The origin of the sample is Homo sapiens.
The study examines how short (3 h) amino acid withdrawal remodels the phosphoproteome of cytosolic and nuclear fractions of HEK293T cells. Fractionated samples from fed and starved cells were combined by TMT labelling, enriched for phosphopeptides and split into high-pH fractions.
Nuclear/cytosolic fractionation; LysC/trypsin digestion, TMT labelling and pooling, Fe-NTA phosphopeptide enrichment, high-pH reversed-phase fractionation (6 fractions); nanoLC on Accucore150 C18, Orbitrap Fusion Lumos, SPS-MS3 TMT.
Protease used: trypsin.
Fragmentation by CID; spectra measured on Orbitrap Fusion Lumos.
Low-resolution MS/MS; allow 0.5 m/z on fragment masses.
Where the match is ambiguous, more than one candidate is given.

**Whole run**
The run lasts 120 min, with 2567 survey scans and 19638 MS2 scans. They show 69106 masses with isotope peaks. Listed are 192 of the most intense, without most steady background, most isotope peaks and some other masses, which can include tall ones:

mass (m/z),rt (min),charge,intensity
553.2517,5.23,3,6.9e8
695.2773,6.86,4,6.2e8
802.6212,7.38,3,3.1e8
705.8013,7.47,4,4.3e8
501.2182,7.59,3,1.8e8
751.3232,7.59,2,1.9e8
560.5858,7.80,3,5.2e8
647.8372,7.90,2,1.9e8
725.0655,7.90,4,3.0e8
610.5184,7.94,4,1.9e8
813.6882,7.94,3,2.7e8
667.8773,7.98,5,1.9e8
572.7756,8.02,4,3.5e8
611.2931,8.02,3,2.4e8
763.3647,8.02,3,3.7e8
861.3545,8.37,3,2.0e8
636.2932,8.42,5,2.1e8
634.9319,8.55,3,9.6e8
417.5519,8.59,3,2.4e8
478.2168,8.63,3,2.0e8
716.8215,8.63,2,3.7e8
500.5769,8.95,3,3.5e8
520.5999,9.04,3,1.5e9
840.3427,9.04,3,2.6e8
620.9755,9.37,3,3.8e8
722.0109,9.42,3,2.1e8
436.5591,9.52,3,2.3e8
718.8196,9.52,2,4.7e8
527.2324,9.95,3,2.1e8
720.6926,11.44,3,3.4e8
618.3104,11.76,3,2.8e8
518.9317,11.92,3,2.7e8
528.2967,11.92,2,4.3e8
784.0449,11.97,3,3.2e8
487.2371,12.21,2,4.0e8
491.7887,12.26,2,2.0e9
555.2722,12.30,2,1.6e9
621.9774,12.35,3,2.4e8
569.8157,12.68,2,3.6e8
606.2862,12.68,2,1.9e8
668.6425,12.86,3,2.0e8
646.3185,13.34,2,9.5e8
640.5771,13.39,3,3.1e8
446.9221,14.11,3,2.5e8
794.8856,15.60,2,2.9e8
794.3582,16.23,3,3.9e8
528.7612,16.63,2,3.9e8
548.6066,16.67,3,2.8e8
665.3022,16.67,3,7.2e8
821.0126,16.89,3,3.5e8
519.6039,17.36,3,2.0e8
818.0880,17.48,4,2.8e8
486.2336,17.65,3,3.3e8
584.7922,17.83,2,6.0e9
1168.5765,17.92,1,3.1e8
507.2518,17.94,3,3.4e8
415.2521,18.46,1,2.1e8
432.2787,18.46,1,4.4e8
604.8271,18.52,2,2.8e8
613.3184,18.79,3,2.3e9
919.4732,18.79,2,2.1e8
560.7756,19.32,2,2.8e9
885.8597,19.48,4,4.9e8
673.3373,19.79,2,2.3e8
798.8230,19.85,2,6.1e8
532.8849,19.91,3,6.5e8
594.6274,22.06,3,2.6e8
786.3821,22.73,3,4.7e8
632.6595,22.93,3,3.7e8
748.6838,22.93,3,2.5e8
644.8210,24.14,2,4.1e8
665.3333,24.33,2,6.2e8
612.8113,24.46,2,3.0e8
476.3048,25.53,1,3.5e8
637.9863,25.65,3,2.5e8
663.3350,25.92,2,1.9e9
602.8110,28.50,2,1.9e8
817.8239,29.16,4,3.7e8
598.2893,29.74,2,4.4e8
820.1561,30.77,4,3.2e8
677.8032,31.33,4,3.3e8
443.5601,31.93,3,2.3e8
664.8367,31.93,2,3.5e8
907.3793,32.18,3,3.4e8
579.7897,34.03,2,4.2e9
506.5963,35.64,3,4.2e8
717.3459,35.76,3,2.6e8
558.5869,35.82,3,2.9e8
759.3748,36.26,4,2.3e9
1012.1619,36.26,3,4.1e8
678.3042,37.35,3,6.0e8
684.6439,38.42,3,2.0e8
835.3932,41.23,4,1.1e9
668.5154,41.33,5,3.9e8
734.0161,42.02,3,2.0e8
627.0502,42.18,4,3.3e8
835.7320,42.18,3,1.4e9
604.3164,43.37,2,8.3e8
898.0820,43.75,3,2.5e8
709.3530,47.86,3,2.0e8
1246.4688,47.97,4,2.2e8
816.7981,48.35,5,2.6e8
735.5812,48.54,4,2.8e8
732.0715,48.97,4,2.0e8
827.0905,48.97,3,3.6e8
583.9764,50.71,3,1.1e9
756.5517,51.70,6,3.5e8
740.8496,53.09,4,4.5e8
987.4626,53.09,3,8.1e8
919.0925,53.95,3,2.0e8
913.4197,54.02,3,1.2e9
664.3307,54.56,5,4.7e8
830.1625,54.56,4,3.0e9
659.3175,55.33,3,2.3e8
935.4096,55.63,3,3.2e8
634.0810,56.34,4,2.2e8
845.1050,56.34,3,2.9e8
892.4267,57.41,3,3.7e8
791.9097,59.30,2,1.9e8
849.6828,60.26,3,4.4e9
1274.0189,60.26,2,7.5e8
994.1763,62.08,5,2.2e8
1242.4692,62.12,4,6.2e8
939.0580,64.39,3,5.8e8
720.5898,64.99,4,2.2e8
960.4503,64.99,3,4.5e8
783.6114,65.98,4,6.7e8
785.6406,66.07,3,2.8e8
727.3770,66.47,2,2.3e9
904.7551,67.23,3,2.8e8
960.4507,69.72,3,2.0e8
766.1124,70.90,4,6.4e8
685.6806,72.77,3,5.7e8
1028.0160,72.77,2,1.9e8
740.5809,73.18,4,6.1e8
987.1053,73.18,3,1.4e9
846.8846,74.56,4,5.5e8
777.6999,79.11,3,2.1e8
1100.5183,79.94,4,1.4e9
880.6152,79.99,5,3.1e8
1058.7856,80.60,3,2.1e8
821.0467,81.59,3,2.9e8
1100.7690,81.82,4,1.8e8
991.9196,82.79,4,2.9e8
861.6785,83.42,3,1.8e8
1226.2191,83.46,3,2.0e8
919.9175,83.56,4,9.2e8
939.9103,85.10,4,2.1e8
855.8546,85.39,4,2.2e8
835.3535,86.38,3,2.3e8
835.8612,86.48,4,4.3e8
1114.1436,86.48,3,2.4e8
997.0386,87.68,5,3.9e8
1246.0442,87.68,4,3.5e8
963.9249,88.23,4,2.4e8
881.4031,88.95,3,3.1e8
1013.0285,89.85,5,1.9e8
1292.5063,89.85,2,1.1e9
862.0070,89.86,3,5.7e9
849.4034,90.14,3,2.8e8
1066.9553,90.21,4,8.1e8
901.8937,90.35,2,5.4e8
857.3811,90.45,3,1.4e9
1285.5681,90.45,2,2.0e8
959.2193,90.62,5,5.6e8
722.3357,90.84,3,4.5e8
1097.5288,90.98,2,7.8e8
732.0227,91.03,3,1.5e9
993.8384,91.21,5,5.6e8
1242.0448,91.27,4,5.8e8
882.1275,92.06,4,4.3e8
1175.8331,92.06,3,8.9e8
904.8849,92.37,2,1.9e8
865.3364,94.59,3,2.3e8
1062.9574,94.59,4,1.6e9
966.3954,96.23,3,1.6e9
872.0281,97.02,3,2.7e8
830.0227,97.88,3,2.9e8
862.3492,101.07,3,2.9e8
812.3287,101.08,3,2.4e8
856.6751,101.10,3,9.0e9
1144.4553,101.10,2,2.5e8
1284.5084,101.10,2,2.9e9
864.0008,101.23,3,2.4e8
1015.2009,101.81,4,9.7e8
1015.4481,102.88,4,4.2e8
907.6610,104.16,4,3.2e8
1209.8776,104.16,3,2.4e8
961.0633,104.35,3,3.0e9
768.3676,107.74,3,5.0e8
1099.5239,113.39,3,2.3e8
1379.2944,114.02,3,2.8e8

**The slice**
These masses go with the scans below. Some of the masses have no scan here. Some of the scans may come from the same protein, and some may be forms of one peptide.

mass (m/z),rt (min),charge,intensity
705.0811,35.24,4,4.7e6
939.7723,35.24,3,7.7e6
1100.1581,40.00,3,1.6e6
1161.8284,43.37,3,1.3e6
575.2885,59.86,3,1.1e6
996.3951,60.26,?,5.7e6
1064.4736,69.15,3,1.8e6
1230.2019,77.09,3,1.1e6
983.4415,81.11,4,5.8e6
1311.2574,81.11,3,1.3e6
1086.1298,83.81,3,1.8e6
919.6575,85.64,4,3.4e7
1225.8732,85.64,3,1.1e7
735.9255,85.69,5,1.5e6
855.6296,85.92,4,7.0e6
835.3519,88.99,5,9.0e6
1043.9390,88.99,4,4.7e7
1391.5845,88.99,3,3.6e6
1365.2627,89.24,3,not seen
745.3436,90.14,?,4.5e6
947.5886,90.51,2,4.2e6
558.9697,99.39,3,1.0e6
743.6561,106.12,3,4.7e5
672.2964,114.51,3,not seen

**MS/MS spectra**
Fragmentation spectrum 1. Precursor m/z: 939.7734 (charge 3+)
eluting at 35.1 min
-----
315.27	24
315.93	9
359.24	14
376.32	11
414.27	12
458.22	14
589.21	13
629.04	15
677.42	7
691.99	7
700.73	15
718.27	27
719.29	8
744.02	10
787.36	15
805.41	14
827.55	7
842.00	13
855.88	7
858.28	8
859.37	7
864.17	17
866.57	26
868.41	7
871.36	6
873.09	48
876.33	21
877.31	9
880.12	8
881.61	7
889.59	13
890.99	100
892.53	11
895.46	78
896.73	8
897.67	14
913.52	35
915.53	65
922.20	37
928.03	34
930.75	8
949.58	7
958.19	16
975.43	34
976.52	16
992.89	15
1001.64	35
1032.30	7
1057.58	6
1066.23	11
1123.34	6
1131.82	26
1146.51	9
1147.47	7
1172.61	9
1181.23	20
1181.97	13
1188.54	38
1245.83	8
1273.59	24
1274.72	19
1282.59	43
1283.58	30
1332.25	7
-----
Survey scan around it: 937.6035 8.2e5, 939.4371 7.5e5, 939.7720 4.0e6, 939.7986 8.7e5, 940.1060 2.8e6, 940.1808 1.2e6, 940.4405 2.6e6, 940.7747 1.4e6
Best candidate: (tmt)-EVMESAVGNSSGSGQNEES(ph)PRK(tmt)
Posterior probability: 90%
Interpreted peaks: 922.20 -> y15++, 1001.64 -> y18-H3PO4++, 975.43 -> b7+, 718.27 -> b4+, 315.27 -> y3++, 876.33 -> b6+, 976.52 -> b7+ M+1, 958.19 -> y17-H3PO4++, 700.73 -> y18+++ or y11-H3PO4++, 359.24 -> b1+ or y1-NH3+, 458.22 -> b2+, 805.41 -> b5+, 589.21 -> b3+, 414.27 -> y5-H3PO4++, 376.32 -> y1+, 1066.23 -> y19-H3PO4++, 744.02 -> y12-H3PO4++ or y19+++, 1172.61 -> b21-H3PO4++, 877.31 -> b6+ M+1, 1146.51 -> b9+, 858.28 -> b6-H2O+, 719.29 -> b4+ M+1, 1032.30 -> b8+, 1147.47 -> b9+ M+1, 677.42 -> y9++

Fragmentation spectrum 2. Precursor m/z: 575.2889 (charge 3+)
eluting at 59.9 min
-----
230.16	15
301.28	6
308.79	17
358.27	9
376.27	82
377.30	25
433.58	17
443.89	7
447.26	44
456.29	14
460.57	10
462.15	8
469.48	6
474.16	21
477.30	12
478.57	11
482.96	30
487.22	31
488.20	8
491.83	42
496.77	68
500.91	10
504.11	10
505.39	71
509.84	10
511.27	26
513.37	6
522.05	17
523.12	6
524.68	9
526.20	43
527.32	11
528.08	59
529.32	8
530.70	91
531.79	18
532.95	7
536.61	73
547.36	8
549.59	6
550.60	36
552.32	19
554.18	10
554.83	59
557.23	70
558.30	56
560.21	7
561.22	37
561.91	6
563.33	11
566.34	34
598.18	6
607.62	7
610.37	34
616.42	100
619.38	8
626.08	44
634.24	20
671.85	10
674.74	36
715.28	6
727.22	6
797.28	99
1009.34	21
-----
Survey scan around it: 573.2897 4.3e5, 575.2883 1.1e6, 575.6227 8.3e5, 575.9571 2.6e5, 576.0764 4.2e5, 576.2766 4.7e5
Best candidate: (ac)-M(ox)DSLFVEEVAASLVR
Posterior probability: 85%
Interpreted peaks: 616.42 -> y6+, 536.61 -> y10++, 505.39 -> b8++ or b4+, 554.83 -> b9++, 626.08 -> b11++, 610.37 -> y11++, 487.22 -> y9++ or b4-H2O+, 474.16 -> y4+, 1009.34 -> b8+, 634.24 -> b5-H2O+, 308.79 -> y6++, 456.29 -> y4-H2O+, 477.30 -> a4+, 358.27 -> y7++

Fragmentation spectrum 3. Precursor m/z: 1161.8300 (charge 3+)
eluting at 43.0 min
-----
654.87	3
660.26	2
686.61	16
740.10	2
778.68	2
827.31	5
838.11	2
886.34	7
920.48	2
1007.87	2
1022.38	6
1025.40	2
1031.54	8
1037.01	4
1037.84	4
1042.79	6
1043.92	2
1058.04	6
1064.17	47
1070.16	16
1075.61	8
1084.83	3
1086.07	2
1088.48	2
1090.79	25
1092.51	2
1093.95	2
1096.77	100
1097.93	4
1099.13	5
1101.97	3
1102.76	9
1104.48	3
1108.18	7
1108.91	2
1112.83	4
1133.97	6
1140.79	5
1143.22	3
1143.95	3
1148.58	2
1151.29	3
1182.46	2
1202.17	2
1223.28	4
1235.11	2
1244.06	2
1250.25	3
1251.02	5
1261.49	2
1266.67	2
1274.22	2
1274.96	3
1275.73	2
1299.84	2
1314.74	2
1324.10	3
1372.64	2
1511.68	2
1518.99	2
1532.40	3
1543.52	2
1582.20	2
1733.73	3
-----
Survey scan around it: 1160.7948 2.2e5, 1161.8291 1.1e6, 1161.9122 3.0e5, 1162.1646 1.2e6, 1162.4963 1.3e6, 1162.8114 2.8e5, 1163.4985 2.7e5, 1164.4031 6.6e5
Best candidate: no peptide assigned

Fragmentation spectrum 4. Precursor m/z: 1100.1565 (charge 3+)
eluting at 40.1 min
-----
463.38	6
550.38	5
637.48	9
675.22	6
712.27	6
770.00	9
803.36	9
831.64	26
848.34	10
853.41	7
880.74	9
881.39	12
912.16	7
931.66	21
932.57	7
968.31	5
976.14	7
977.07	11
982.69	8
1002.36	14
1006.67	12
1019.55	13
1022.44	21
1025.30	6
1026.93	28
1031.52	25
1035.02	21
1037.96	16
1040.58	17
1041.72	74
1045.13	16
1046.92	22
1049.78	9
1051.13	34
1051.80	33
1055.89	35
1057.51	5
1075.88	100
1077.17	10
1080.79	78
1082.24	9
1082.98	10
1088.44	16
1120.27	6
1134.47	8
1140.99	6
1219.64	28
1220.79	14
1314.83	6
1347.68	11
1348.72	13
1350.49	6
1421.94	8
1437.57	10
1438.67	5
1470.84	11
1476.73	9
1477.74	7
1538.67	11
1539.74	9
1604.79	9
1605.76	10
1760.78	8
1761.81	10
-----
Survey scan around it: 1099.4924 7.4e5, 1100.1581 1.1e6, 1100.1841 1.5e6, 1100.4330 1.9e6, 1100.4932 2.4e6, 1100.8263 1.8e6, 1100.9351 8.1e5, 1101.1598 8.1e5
Best candidate: (tmt)-ENMAQESSIQEQGVTSNTS(ph)DSESSSK(tmt)
Posterior probability: 50%
Lower-ranked matches: (tmt)-ENMAQESSIQEQGVTSNT(ph)SDSESSSK(tmt), 30%; (tmt)-ENMAQESSIQEQGVTS(ph)NTSDSESSSK(tmt), 15%
The peaks do not settle the modification site.
Interpreted peaks (best match): 1219.64 -> b9+, 831.64 -> b13++, 931.66 -> b15++, 1040.58 -> y17++, 1220.79 -> b9+ M+1, 1019.55 -> b7+, 881.39 -> b14++, 1538.67 -> y12+, 1470.84 -> y25++, 1347.68 -> b10+, 1605.76 -> b12+ M+1, 1437.57 -> y11+, 1082.98 -> b18++, 848.34 -> y14++, 1761.81 -> b14+ M+1, 770.00 -> y12++, 1476.73 -> b11+, 637.48 -> y4+, 1539.74 -> y12+ M+1, 1604.79 -> b12+, 803.36 -> b5+, 1760.78 -> b14+, 1421.94 -> y25-H3PO4++, 912.16 -> y15++, 1477.74 -> b11+ M+1, 853.41 -> y6+, 1350.49 -> y10+, 675.22 -> b4+, 1140.99 -> y19++, 463.38 -> y2+, 550.38 -> y3+, 1438.67 -> y11+ M+1

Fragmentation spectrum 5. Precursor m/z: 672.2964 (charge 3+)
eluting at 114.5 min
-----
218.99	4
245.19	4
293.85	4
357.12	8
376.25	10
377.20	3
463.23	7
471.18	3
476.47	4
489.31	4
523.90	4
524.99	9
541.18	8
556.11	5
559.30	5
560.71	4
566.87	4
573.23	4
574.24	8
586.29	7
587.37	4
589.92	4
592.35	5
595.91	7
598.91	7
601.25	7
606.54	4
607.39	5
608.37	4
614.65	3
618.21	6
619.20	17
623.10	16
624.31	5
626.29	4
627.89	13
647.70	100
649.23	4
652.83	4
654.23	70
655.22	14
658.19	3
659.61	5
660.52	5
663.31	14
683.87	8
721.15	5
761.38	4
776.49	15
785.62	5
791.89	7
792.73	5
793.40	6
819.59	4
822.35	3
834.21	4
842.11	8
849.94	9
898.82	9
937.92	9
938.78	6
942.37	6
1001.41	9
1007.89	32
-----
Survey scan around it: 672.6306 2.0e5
Best candidate: (tmt)-FFDS(ph)EDEDFEILSL
Posterior probability: 90%
Interpreted peaks: 647.70 -> b8++, 898.82 -> b12++, 849.94 -> b12-H3PO4++, 574.24 -> y5+, 793.40 -> b11-H3PO4++, 218.99 -> y2+

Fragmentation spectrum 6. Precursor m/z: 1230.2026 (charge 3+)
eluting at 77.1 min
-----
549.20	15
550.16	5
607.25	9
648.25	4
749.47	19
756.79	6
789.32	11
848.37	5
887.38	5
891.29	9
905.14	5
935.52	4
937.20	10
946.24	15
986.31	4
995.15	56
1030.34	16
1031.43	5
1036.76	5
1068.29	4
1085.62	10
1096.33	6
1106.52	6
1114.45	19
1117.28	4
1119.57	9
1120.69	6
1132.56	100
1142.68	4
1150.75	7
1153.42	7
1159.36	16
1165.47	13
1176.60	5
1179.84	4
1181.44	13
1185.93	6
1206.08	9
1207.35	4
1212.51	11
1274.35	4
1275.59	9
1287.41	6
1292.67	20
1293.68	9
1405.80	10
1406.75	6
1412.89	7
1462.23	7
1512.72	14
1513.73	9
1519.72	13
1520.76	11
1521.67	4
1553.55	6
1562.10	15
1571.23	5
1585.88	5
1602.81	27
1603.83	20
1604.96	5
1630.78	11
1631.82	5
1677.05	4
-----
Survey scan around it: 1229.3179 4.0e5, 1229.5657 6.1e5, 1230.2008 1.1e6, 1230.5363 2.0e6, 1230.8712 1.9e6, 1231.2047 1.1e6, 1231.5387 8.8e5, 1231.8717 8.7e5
Best candidate: (tmt)-AEFPSSGSNSVLNT(ph)PPTT(ph)PES(ph)PSSVTVTEGSR
Posterior probability: 60%
Lower-ranked matches: (tmt)-AEFPSSGSNSVLNT(ph)PPT(ph)TPES(ph)PSSVTVTEGSR, 10%; (tmt)-AEFPSSGSNSVLNTPPT(ph)T(ph)PES(ph)PSSVTVTEGSR, 5%
The peaks do not settle the modification site.
Interpreted peaks (best match): 995.15 -> y18++, 1602.81 -> b14-H3PO4+, 1603.83 -> b14-H3PO4+ M+1, 1292.67 -> b11+, 749.47 -> y7+, 549.20 -> y5+, 946.24 -> y18-H3PO4++ or y17++, 1512.72 -> y14+, 1519.72 -> b13+, 1520.76 -> b13+ M+1, 1405.80 -> b12+, 1085.62 -> y19++, 1293.68 -> b11+ M+1, 1119.57 -> y11+, 1275.59 -> b11-NH3+, 1513.73 -> y14+ M+1, 1106.52 -> b9+, 1406.75 -> b12+ M+1, 1120.69 -> y11+ M+1, 756.79 -> y14++, 550.16 -> y5+ M+1, 1176.60 -> b10-NH3+, 1036.76 -> y19-H3PO4++, 935.52 -> y9+, 1142.68 -> y20++, 648.25 -> y6+

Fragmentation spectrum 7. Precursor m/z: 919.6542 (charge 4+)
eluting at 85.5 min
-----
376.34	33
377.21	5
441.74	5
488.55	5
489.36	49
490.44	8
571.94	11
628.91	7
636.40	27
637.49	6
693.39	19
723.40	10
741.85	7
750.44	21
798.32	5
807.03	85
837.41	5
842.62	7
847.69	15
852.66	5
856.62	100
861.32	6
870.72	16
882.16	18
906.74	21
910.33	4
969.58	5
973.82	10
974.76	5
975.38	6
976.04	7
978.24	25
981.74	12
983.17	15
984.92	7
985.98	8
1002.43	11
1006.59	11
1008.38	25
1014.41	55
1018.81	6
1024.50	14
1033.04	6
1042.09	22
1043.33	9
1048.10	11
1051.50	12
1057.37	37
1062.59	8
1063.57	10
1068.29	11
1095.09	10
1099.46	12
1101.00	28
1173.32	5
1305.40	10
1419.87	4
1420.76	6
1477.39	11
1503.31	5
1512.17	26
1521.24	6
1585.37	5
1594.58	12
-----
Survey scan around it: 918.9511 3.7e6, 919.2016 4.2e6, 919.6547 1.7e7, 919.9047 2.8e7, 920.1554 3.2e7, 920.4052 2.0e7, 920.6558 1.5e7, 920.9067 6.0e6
Best candidate: (tmt)-EGHSLEMENENLVENGADS(ph)DEDDNSFLK(tmt)
Posterior probability: 95%
Interpreted peaks: 856.62 -> b13++, 807.03 -> b12++, 489.36 -> y2+, 376.34 -> y1+, 636.40 -> y3+, 978.24 -> b15++, 1042.09 -> b17++, 750.44 -> b11++, 693.39 -> b10++, 983.17 -> y15++, 1594.58 -> b26++ or b12-H2O+, 1099.46 -> b18++, 1477.39 -> b24++, 1006.59 -> b16++, 571.94 -> b8++, 723.40 -> y4+, 1305.40 -> b21++, 490.44 -> y2+ M+1, 628.91 -> b9++, 861.32 -> y13++, 637.49 -> y3+ M+1, 837.41 -> y5+, 441.74 -> b6++

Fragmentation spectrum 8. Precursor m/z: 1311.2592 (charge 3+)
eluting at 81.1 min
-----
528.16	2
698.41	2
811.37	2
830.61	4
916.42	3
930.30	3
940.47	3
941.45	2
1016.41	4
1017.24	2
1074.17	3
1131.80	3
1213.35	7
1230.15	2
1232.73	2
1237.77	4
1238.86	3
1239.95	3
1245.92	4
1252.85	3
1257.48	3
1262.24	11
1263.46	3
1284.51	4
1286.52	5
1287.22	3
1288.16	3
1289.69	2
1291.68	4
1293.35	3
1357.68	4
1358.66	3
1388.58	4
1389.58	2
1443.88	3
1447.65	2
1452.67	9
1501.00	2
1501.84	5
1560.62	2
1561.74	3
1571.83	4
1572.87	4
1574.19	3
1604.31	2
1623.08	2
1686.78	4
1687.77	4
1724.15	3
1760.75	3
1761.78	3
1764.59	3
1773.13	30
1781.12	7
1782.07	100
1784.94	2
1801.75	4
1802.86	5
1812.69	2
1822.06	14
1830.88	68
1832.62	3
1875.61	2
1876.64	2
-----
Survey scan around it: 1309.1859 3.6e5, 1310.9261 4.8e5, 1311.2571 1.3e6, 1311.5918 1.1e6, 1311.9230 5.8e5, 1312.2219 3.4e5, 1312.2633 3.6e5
Best candidate: (tmt)-N(deam)GILAIEGTGSDVDDDMS(ph)GDEK(tmt)QDNESNVDPR
Posterior probability: 40%
Lower-ranked matches: (tmt)-NGILAIEGTGSDVDDDMS(ph)GDEK(tmt)QDNESNVDPR via the M+1 peak, 40%; (tmt)-NGILAIEGTGSDVDDDMS(ph)GDEK(tmt)Q(deam)DNESNVDPR, 5%
A deamidated peptide is hard to tell from a heavier isotope of the unmodified one.
Interpreted peaks (best match): 1782.07 -> b30-H3PO4++, 1830.88 -> b30++, 1773.13 -> b29++, 1822.06 -> b30-H2O++, 1452.67 -> b24-H3PO4++, 1501.84 -> b24++, 830.61 -> y12++, 1016.41 -> y16-H3PO4++, 1388.58 -> y22++, 1074.17 -> y17-H3PO4++, 1131.80 -> y18-H3PO4++, 1574.19 -> b26-H3PO4++, 916.42 -> y14++, 930.30 -> y8+, 1560.62 -> y26++

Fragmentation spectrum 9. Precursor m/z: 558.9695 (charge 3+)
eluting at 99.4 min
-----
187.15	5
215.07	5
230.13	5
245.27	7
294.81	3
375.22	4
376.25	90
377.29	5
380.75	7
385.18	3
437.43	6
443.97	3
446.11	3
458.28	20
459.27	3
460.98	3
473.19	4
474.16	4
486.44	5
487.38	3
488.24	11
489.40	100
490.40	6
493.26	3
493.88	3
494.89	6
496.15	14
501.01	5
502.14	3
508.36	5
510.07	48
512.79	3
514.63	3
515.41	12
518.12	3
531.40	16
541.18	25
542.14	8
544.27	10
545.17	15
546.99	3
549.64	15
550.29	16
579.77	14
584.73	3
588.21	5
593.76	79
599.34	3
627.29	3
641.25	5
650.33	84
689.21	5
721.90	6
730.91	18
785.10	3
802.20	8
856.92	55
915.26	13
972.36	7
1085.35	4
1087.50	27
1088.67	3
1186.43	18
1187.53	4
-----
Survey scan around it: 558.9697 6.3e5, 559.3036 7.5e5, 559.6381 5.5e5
Best candidate: (tmt)-MM(ox)LT(ph)IGDVIK(tmt)
Posterior probability: 80%
Lower-ranked matches: (tmt)-M(ox)MLT(ph)IGDVIK(tmt), 20%
The peaks do not settle the modification site.
Interpreted peaks (best match): 489.40 -> y2+, 376.25 -> y1+, 650.33 -> b9++, 593.76 -> b8++, 1087.50 -> b7+, 458.28 -> b5++, 1186.43 -> b8+, 545.17 -> b8-H3PO4++, 915.26 -> b5+, 544.27 -> b7++, 802.20 -> b4+, 972.36 -> b6+, 380.75 -> y5++, 490.40 -> y2+ M+1, 377.29 -> y1+ M+1, 588.21 -> y3+, 1187.53 -> b8+ M+1, 1088.67 -> b7+ M+1

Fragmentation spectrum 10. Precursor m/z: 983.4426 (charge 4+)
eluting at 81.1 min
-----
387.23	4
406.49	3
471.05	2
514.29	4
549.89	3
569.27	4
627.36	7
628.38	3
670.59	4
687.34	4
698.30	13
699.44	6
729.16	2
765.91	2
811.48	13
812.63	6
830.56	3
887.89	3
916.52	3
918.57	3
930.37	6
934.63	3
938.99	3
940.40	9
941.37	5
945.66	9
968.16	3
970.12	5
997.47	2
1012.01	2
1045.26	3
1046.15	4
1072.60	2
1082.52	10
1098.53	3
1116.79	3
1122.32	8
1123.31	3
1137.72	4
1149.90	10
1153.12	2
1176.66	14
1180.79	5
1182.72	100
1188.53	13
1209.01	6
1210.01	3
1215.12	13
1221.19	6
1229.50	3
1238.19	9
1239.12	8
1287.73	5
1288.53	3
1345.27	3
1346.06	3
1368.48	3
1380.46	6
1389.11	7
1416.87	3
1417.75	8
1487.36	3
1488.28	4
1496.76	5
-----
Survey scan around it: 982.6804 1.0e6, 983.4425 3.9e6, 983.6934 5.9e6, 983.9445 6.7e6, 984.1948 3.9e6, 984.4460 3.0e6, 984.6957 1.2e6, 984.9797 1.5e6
Best candidate: (tmt)-NGILAIEGTGSDVDDDMS(ph)GDEK(tmt)QDNESNVDPR
Posterior probability: 50%
Lower-ranked matches: (tmt)-NGILAIEGTGS(ph)DVDDDMSGDEK(tmt)QDNESNVDPR, 45%
The peaks do not settle the modification site.
Interpreted peaks (best match): 811.48 -> b6+, 698.30 -> b5+, 1238.19 -> y19++, 940.40 -> b7+, 627.36 -> b4+, 812.63 -> b6+ M+1, 930.37 -> y8+, 699.44 -> b5+ M+1, 941.37 -> b7+ M+1, 687.34 -> y6+, 387.23 -> y3+, 514.29 -> b3+, 1098.53 -> b9+, 628.38 -> b4+ M+1, 887.89 -> y13++, 997.47 -> b8+, 765.91 -> y11++

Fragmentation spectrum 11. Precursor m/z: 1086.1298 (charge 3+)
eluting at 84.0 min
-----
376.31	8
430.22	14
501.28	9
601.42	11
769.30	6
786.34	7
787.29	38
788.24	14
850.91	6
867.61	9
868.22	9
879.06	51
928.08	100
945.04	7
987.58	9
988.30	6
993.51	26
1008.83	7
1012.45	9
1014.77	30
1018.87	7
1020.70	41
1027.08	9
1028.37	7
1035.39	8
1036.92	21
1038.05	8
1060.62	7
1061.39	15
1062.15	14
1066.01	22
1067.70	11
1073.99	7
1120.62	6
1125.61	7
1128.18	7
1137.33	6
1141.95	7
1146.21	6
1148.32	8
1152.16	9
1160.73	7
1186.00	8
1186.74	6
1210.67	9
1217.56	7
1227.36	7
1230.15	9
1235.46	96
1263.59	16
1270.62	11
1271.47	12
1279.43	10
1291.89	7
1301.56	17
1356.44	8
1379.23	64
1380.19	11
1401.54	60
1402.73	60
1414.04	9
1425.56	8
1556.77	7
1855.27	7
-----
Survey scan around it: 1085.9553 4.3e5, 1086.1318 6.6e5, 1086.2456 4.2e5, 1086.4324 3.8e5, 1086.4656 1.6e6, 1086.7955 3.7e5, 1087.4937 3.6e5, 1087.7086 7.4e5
Best candidate: (tmt)-MPETVPQEEMPGPPLNS(ph)ES(ph)GEEAPTGR via the M+1 peak
Posterior probability: 80%
Lower-ranked matches: (tmt)-MPETVPQEEMPGPPLN(deam)S(ph)ES(ph)GEEAPTGR, 5%
A deamidated peptide is hard to tell from a heavier isotope of the unmodified one.
Interpreted peaks (best match): 928.08 -> y17++, 1235.46 -> y22++, 1401.54 -> b10+, 1402.73 -> b10+ M+1, 879.06 -> y17-H3PO4++ or y16++, 787.29 -> b5+, 993.51 -> y18++, 430.22 -> y4+, 788.24 -> b5+ M+1, 1270.62 -> b9+, 1279.43 -> y11+, 501.28 -> y5+, 1012.45 -> b7+, 1414.04 -> b23++, 1186.00 -> y22-H3PO4++, 1128.18 -> b18-H2O++, 1008.83 -> y19-H3PO4++, 1186.74 -> y21++, 850.91 -> y15++

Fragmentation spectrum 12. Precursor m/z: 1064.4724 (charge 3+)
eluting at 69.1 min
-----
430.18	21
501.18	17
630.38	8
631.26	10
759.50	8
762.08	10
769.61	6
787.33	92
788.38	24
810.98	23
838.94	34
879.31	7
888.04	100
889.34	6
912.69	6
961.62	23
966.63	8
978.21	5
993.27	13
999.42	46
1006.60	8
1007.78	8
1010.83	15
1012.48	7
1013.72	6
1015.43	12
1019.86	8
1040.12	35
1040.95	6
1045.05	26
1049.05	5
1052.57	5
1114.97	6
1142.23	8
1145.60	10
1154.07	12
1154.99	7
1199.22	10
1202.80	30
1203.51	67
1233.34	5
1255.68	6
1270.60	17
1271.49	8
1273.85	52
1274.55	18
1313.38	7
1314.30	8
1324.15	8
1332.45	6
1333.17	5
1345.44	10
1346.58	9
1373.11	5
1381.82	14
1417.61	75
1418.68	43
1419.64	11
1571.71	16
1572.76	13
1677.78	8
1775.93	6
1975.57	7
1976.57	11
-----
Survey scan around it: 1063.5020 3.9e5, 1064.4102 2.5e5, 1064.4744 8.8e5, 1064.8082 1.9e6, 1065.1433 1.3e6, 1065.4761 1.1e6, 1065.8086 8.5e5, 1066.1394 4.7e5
Best candidate: (tmt)-MPETVPQEEM(ox)PGPPLNSES(ph)GEEAPTGR
Posterior probability: 80%
Lower-ranked matches: (tmt)-MPETVPQEEM(ox)PGPPLNS(ph)ESGEEAPTGR, 20%
The peaks do not settle the modification site.
Interpreted peaks (best match): 888.04 -> y17++, 787.33 -> b5+, 1417.61 -> b10+, 1418.68 -> b10+ M+1, 1040.12 -> b17++, 838.94 -> y17-H3PO4++, 1202.80 -> y22++, 788.38 -> b5+ M+1, 810.98 -> y15++, 961.62 -> y18++, 430.18 -> y4+, 501.18 -> y5+, 1270.60 -> b9+, 1571.71 -> b12+, 1381.82 -> b23++, 1572.76 -> b12+ M+1, 1154.07 -> y22-H3PO4++, 1145.60 -> y21-H2O++, 762.08 -> y15-H3PO4++ or y14++, 1271.49 -> b9+ M+1, 759.50 -> y7+ or a5+, 630.38 -> y6+, 1677.78 -> y16+, 1313.38 -> y12+, 1012.48 -> b7+, 1332.45 -> b23-H3PO4++, 912.69 -> y18-H3PO4++

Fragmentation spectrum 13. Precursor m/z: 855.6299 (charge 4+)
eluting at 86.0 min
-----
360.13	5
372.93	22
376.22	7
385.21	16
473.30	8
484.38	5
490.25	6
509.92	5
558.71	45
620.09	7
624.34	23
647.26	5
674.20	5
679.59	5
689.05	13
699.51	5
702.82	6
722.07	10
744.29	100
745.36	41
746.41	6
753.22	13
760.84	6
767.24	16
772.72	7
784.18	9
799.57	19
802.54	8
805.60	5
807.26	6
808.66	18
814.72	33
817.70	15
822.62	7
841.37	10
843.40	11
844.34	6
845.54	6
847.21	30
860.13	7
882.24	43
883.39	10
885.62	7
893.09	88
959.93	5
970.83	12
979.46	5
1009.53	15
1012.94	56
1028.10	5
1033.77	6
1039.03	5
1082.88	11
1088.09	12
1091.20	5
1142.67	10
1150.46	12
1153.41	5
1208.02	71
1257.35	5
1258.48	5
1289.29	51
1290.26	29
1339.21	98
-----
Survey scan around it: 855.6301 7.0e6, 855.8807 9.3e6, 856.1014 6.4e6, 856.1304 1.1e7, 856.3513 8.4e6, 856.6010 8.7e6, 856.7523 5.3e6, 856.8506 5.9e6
Best candidate: (tmt)-T(ph)DEVPAGGSRSEAEDEDDEDYVPYVPLR
Posterior probability: 40%
Lower-ranked matches: (tmt)-TDEVPAGGS(ph)RSEAEDEDDEDYVPYVPLR, 30%; (tmt)-TDEVPAGGSRS(ph)EAEDEDDEDYVPYVPLR, 25%
The peaks do not settle the modification site.
Interpreted peaks (best match): 744.29 -> y6+, 1289.29 -> b21++, 745.36 -> y6+ M+1, 814.72 -> y21+++, 372.93 -> y6++, 799.57 -> b14-H3PO4++, 385.21 -> y3+, 753.22 -> b5-H3PO4+, 970.83 -> b16++, 1150.46 -> b19++, 843.40 -> y7+, 784.18 -> b13++, 844.34 -> y7+ M+1, 979.46 -> b7+, 805.60 -> y13++, 647.26 -> y5+, 699.51 -> b12-H3PO4++, 484.38 -> y4+

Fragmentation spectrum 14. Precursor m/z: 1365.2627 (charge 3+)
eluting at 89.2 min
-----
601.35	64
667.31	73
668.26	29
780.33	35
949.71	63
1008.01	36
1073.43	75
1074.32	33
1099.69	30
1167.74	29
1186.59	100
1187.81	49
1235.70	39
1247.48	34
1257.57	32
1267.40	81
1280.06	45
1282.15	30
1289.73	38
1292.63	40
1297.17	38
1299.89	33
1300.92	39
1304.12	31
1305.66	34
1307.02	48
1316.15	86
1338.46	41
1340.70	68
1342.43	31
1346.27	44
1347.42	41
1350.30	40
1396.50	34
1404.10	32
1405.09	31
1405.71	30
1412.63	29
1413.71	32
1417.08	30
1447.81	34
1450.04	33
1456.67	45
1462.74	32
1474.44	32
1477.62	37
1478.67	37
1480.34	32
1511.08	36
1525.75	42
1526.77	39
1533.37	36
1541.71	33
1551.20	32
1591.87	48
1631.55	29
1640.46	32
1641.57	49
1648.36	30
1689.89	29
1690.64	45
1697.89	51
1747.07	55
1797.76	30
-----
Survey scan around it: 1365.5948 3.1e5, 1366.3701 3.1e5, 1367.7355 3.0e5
Best candidate: (tmt)-GAVENEEDLPELSDS(ph)GDEAAWEDEDDADLPHGK(tmt) via the M+1 peak
Posterior probability: 50%
Lower-ranked matches: (tmt)-GAVENEEDLPELS(ph)DSGDEAAWEDEDDADLPHGK(tmt) via the M+1 peak, 35%
The peaks do not settle the modification site.
Interpreted peaks (best match): 1186.59 -> b9+, 1073.43 -> b8+, 667.31 -> y4+, 1525.75 -> b12+, 1526.77 -> b12+ M+1, 1511.08 -> y25++, 780.33 -> y5+, 1074.32 -> b8+ M+1, 1413.71 -> b11+ M+1, 1648.36 -> b28-H2O++ or y28-H3PO4++, 1405.71 -> y23++, 1412.63 -> b11+, 668.26 -> y4+ M+1

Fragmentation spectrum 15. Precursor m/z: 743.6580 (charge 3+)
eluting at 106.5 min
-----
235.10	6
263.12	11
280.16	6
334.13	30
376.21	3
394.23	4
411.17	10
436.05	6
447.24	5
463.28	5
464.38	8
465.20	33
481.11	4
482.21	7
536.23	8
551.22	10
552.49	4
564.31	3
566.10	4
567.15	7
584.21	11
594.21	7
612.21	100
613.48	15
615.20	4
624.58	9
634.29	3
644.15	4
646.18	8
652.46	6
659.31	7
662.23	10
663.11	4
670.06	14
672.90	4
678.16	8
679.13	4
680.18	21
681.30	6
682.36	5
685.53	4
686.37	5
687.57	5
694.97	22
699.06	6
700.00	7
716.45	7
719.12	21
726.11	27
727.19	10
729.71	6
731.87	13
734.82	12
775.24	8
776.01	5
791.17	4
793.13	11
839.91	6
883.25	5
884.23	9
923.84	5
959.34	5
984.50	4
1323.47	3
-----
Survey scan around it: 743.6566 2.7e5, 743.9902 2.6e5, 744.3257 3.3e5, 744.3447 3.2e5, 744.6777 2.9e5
Best candidate: (tmt)-LS(ph)TGS(ph)FPEDLLESDSSR
Posterior probability: 50%
Lower-ranked matches: (tmt)-LST(ph)GS(ph)FPEDLLESDSSR, 25%; (tmt)-LS(ph)T(ph)GSFPEDLLESDSSR, 10%
The peaks do not settle the modification site.
Interpreted peaks (best match): 726.11 -> b11-H3PO4++, 719.12 -> b10++, 680.18 -> y6+, 613.48 -> b9-H3PO4++, 670.06 -> b10-H3PO4++, 793.13 -> y7+, 551.22 -> y5+, 662.23 -> b9++ or y6-H2O+, 884.23 -> b6-H3PO4+, 624.58 -> y11++, 775.24 -> b11++ or y7-H2O+, 482.21 -> a2+, 839.91 -> b12++, 681.30 -> y6+ M+1, 984.50 -> b15++, 1323.47 -> b9+

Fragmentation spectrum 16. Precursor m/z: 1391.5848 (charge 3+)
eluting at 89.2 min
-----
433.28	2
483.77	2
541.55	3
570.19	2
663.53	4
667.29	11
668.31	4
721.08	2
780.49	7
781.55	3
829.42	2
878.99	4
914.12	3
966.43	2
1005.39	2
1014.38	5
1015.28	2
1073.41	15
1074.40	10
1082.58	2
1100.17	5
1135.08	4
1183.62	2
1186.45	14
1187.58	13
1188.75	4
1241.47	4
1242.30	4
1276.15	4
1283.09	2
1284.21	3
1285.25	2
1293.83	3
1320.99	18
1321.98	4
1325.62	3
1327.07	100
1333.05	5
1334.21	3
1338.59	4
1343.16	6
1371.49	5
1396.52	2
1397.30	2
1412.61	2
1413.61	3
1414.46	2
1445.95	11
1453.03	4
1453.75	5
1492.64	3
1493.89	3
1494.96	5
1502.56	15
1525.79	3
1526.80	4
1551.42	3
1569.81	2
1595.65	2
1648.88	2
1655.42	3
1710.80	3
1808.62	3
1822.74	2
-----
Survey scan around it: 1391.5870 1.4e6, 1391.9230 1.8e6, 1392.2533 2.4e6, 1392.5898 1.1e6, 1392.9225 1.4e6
Best candidate: (tmt)-GAVENEEDLPELS(ph)DS(ph)GDEAAWEDEDDADLPHGK(tmt)
Posterior probability: 99%
Interpreted peaks: 1073.41 -> b8+, 1186.45 -> b9+, 1187.58 -> b9+ M+1, 1445.95 -> y23++, 667.29 -> y4+, 1074.40 -> b8+ M+1, 780.49 -> y5+, 1100.17 -> y18++, 668.31 -> y4+ M+1, 1526.80 -> b12+ M+1, 1525.79 -> b12+, 1325.62 -> y10+, 781.55 -> y5+ M+1, 829.42 -> b6+, 966.43 -> y7+, 1183.62 -> y19++, 1412.61 -> b11+, 483.77 -> y7++, 433.28 -> y2+, 570.19 -> y3+, 1396.52 -> y23-H3PO4++

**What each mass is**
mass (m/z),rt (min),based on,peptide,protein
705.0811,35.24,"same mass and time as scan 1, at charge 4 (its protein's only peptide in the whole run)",(tmt)-EVMESAVGNSSGSGQNEES(ph)PRK(tmt),FBXO28 (rests on one peptide)
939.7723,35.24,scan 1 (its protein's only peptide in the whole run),(tmt)-EVMESAVGNSSGSGQNEES(ph)PRK(tmt),FBXO28 (rests on one peptide)
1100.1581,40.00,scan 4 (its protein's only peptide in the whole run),(tmt)-ENMAQESSIQEQGVTSNTS(ph)DSESSSK(tmt) (site uncertain),DLG3 (or a close relative) (rests on one peptide)
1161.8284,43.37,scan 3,no label,-
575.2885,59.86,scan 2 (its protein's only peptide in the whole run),(ac)-M(ox)DSLFVEEVAASLVR,MINDY4 (rests on one peptide)
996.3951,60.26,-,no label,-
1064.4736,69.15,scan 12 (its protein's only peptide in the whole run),(tmt)-MPETVPQEEM(ox)PGPPLNSES(ph)GEEAPTGR (site uncertain),POLR1G (rests on one peptide)
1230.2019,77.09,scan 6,(tmt)-AEFPSSGSNSVLNT(ph)PPTT(ph)PES(ph)PSSVTVTEGSR (uncertain),"ARID4B, if the peptide is right"
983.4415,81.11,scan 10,(tmt)-NGILAIEGTGSDVDDDMS(ph)GDEK(tmt)QDNESNVDPR (site uncertain),USP9X
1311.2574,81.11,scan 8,(tmt)-N(deam)GILAIEGTGSDVDDDMS(ph)GDEK(tmt)QDNESNVDPR (uncertain),USP9X
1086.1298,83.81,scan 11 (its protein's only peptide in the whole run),(tmt)-MPETVPQEEMPGPPLNS(ph)ES(ph)GEEAPTGR via the M+1 peak (uncertain),POLR1G (rests on one peptide)
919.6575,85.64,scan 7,(tmt)-EGHSLEMENENLVENGADS(ph)DEDDNSFLK(tmt),LIMA1
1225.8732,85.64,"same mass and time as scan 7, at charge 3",(tmt)-EGHSLEMENENLVENGADS(ph)DEDDNSFLK(tmt),LIMA1
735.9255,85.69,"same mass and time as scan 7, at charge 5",(tmt)-EGHSLEMENENLVENGADS(ph)DEDDNSFLK(tmt),LIMA1
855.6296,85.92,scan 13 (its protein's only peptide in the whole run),(tmt)-T(ph)DEVPAGGSRSEAEDEDDEDYVPYVPLR (site uncertain),DDX41 (rests on one peptide)
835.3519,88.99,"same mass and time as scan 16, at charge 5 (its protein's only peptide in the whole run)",(tmt)-GAVENEEDLPELS(ph)DS(ph)GDEAAWEDEDDADLPHGK(tmt),PRMT3 (rests on one peptide)
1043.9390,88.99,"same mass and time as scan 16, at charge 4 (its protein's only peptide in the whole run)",(tmt)-GAVENEEDLPELS(ph)DS(ph)GDEAAWEDEDDADLPHGK(tmt),PRMT3 (rests on one peptide)
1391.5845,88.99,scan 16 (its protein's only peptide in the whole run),(tmt)-GAVENEEDLPELS(ph)DS(ph)GDEAAWEDEDDADLPHGK(tmt),PRMT3 (rests on one peptide)
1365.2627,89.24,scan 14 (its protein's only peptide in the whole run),(tmt)-GAVENEEDLPELSDS(ph)GDEAAWEDEDDADLPHGK(tmt) via the M+1 peak (site uncertain),PRMT3 (rests on one peptide)
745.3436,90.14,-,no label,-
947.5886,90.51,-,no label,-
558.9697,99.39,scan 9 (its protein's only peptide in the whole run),(tmt)-MM(ox)LT(ph)IGDVIK(tmt) (site uncertain),ELP3 (rests on one peptide)
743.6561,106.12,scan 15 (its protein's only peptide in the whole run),(tmt)-LS(ph)TGS(ph)FPEDLLESDSSR (site uncertain),ARHGEF11 (rests on one peptide)
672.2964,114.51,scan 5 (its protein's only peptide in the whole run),(tmt)-FFDS(ph)EDEDFEILSL,ATG4B (rests on one peptide)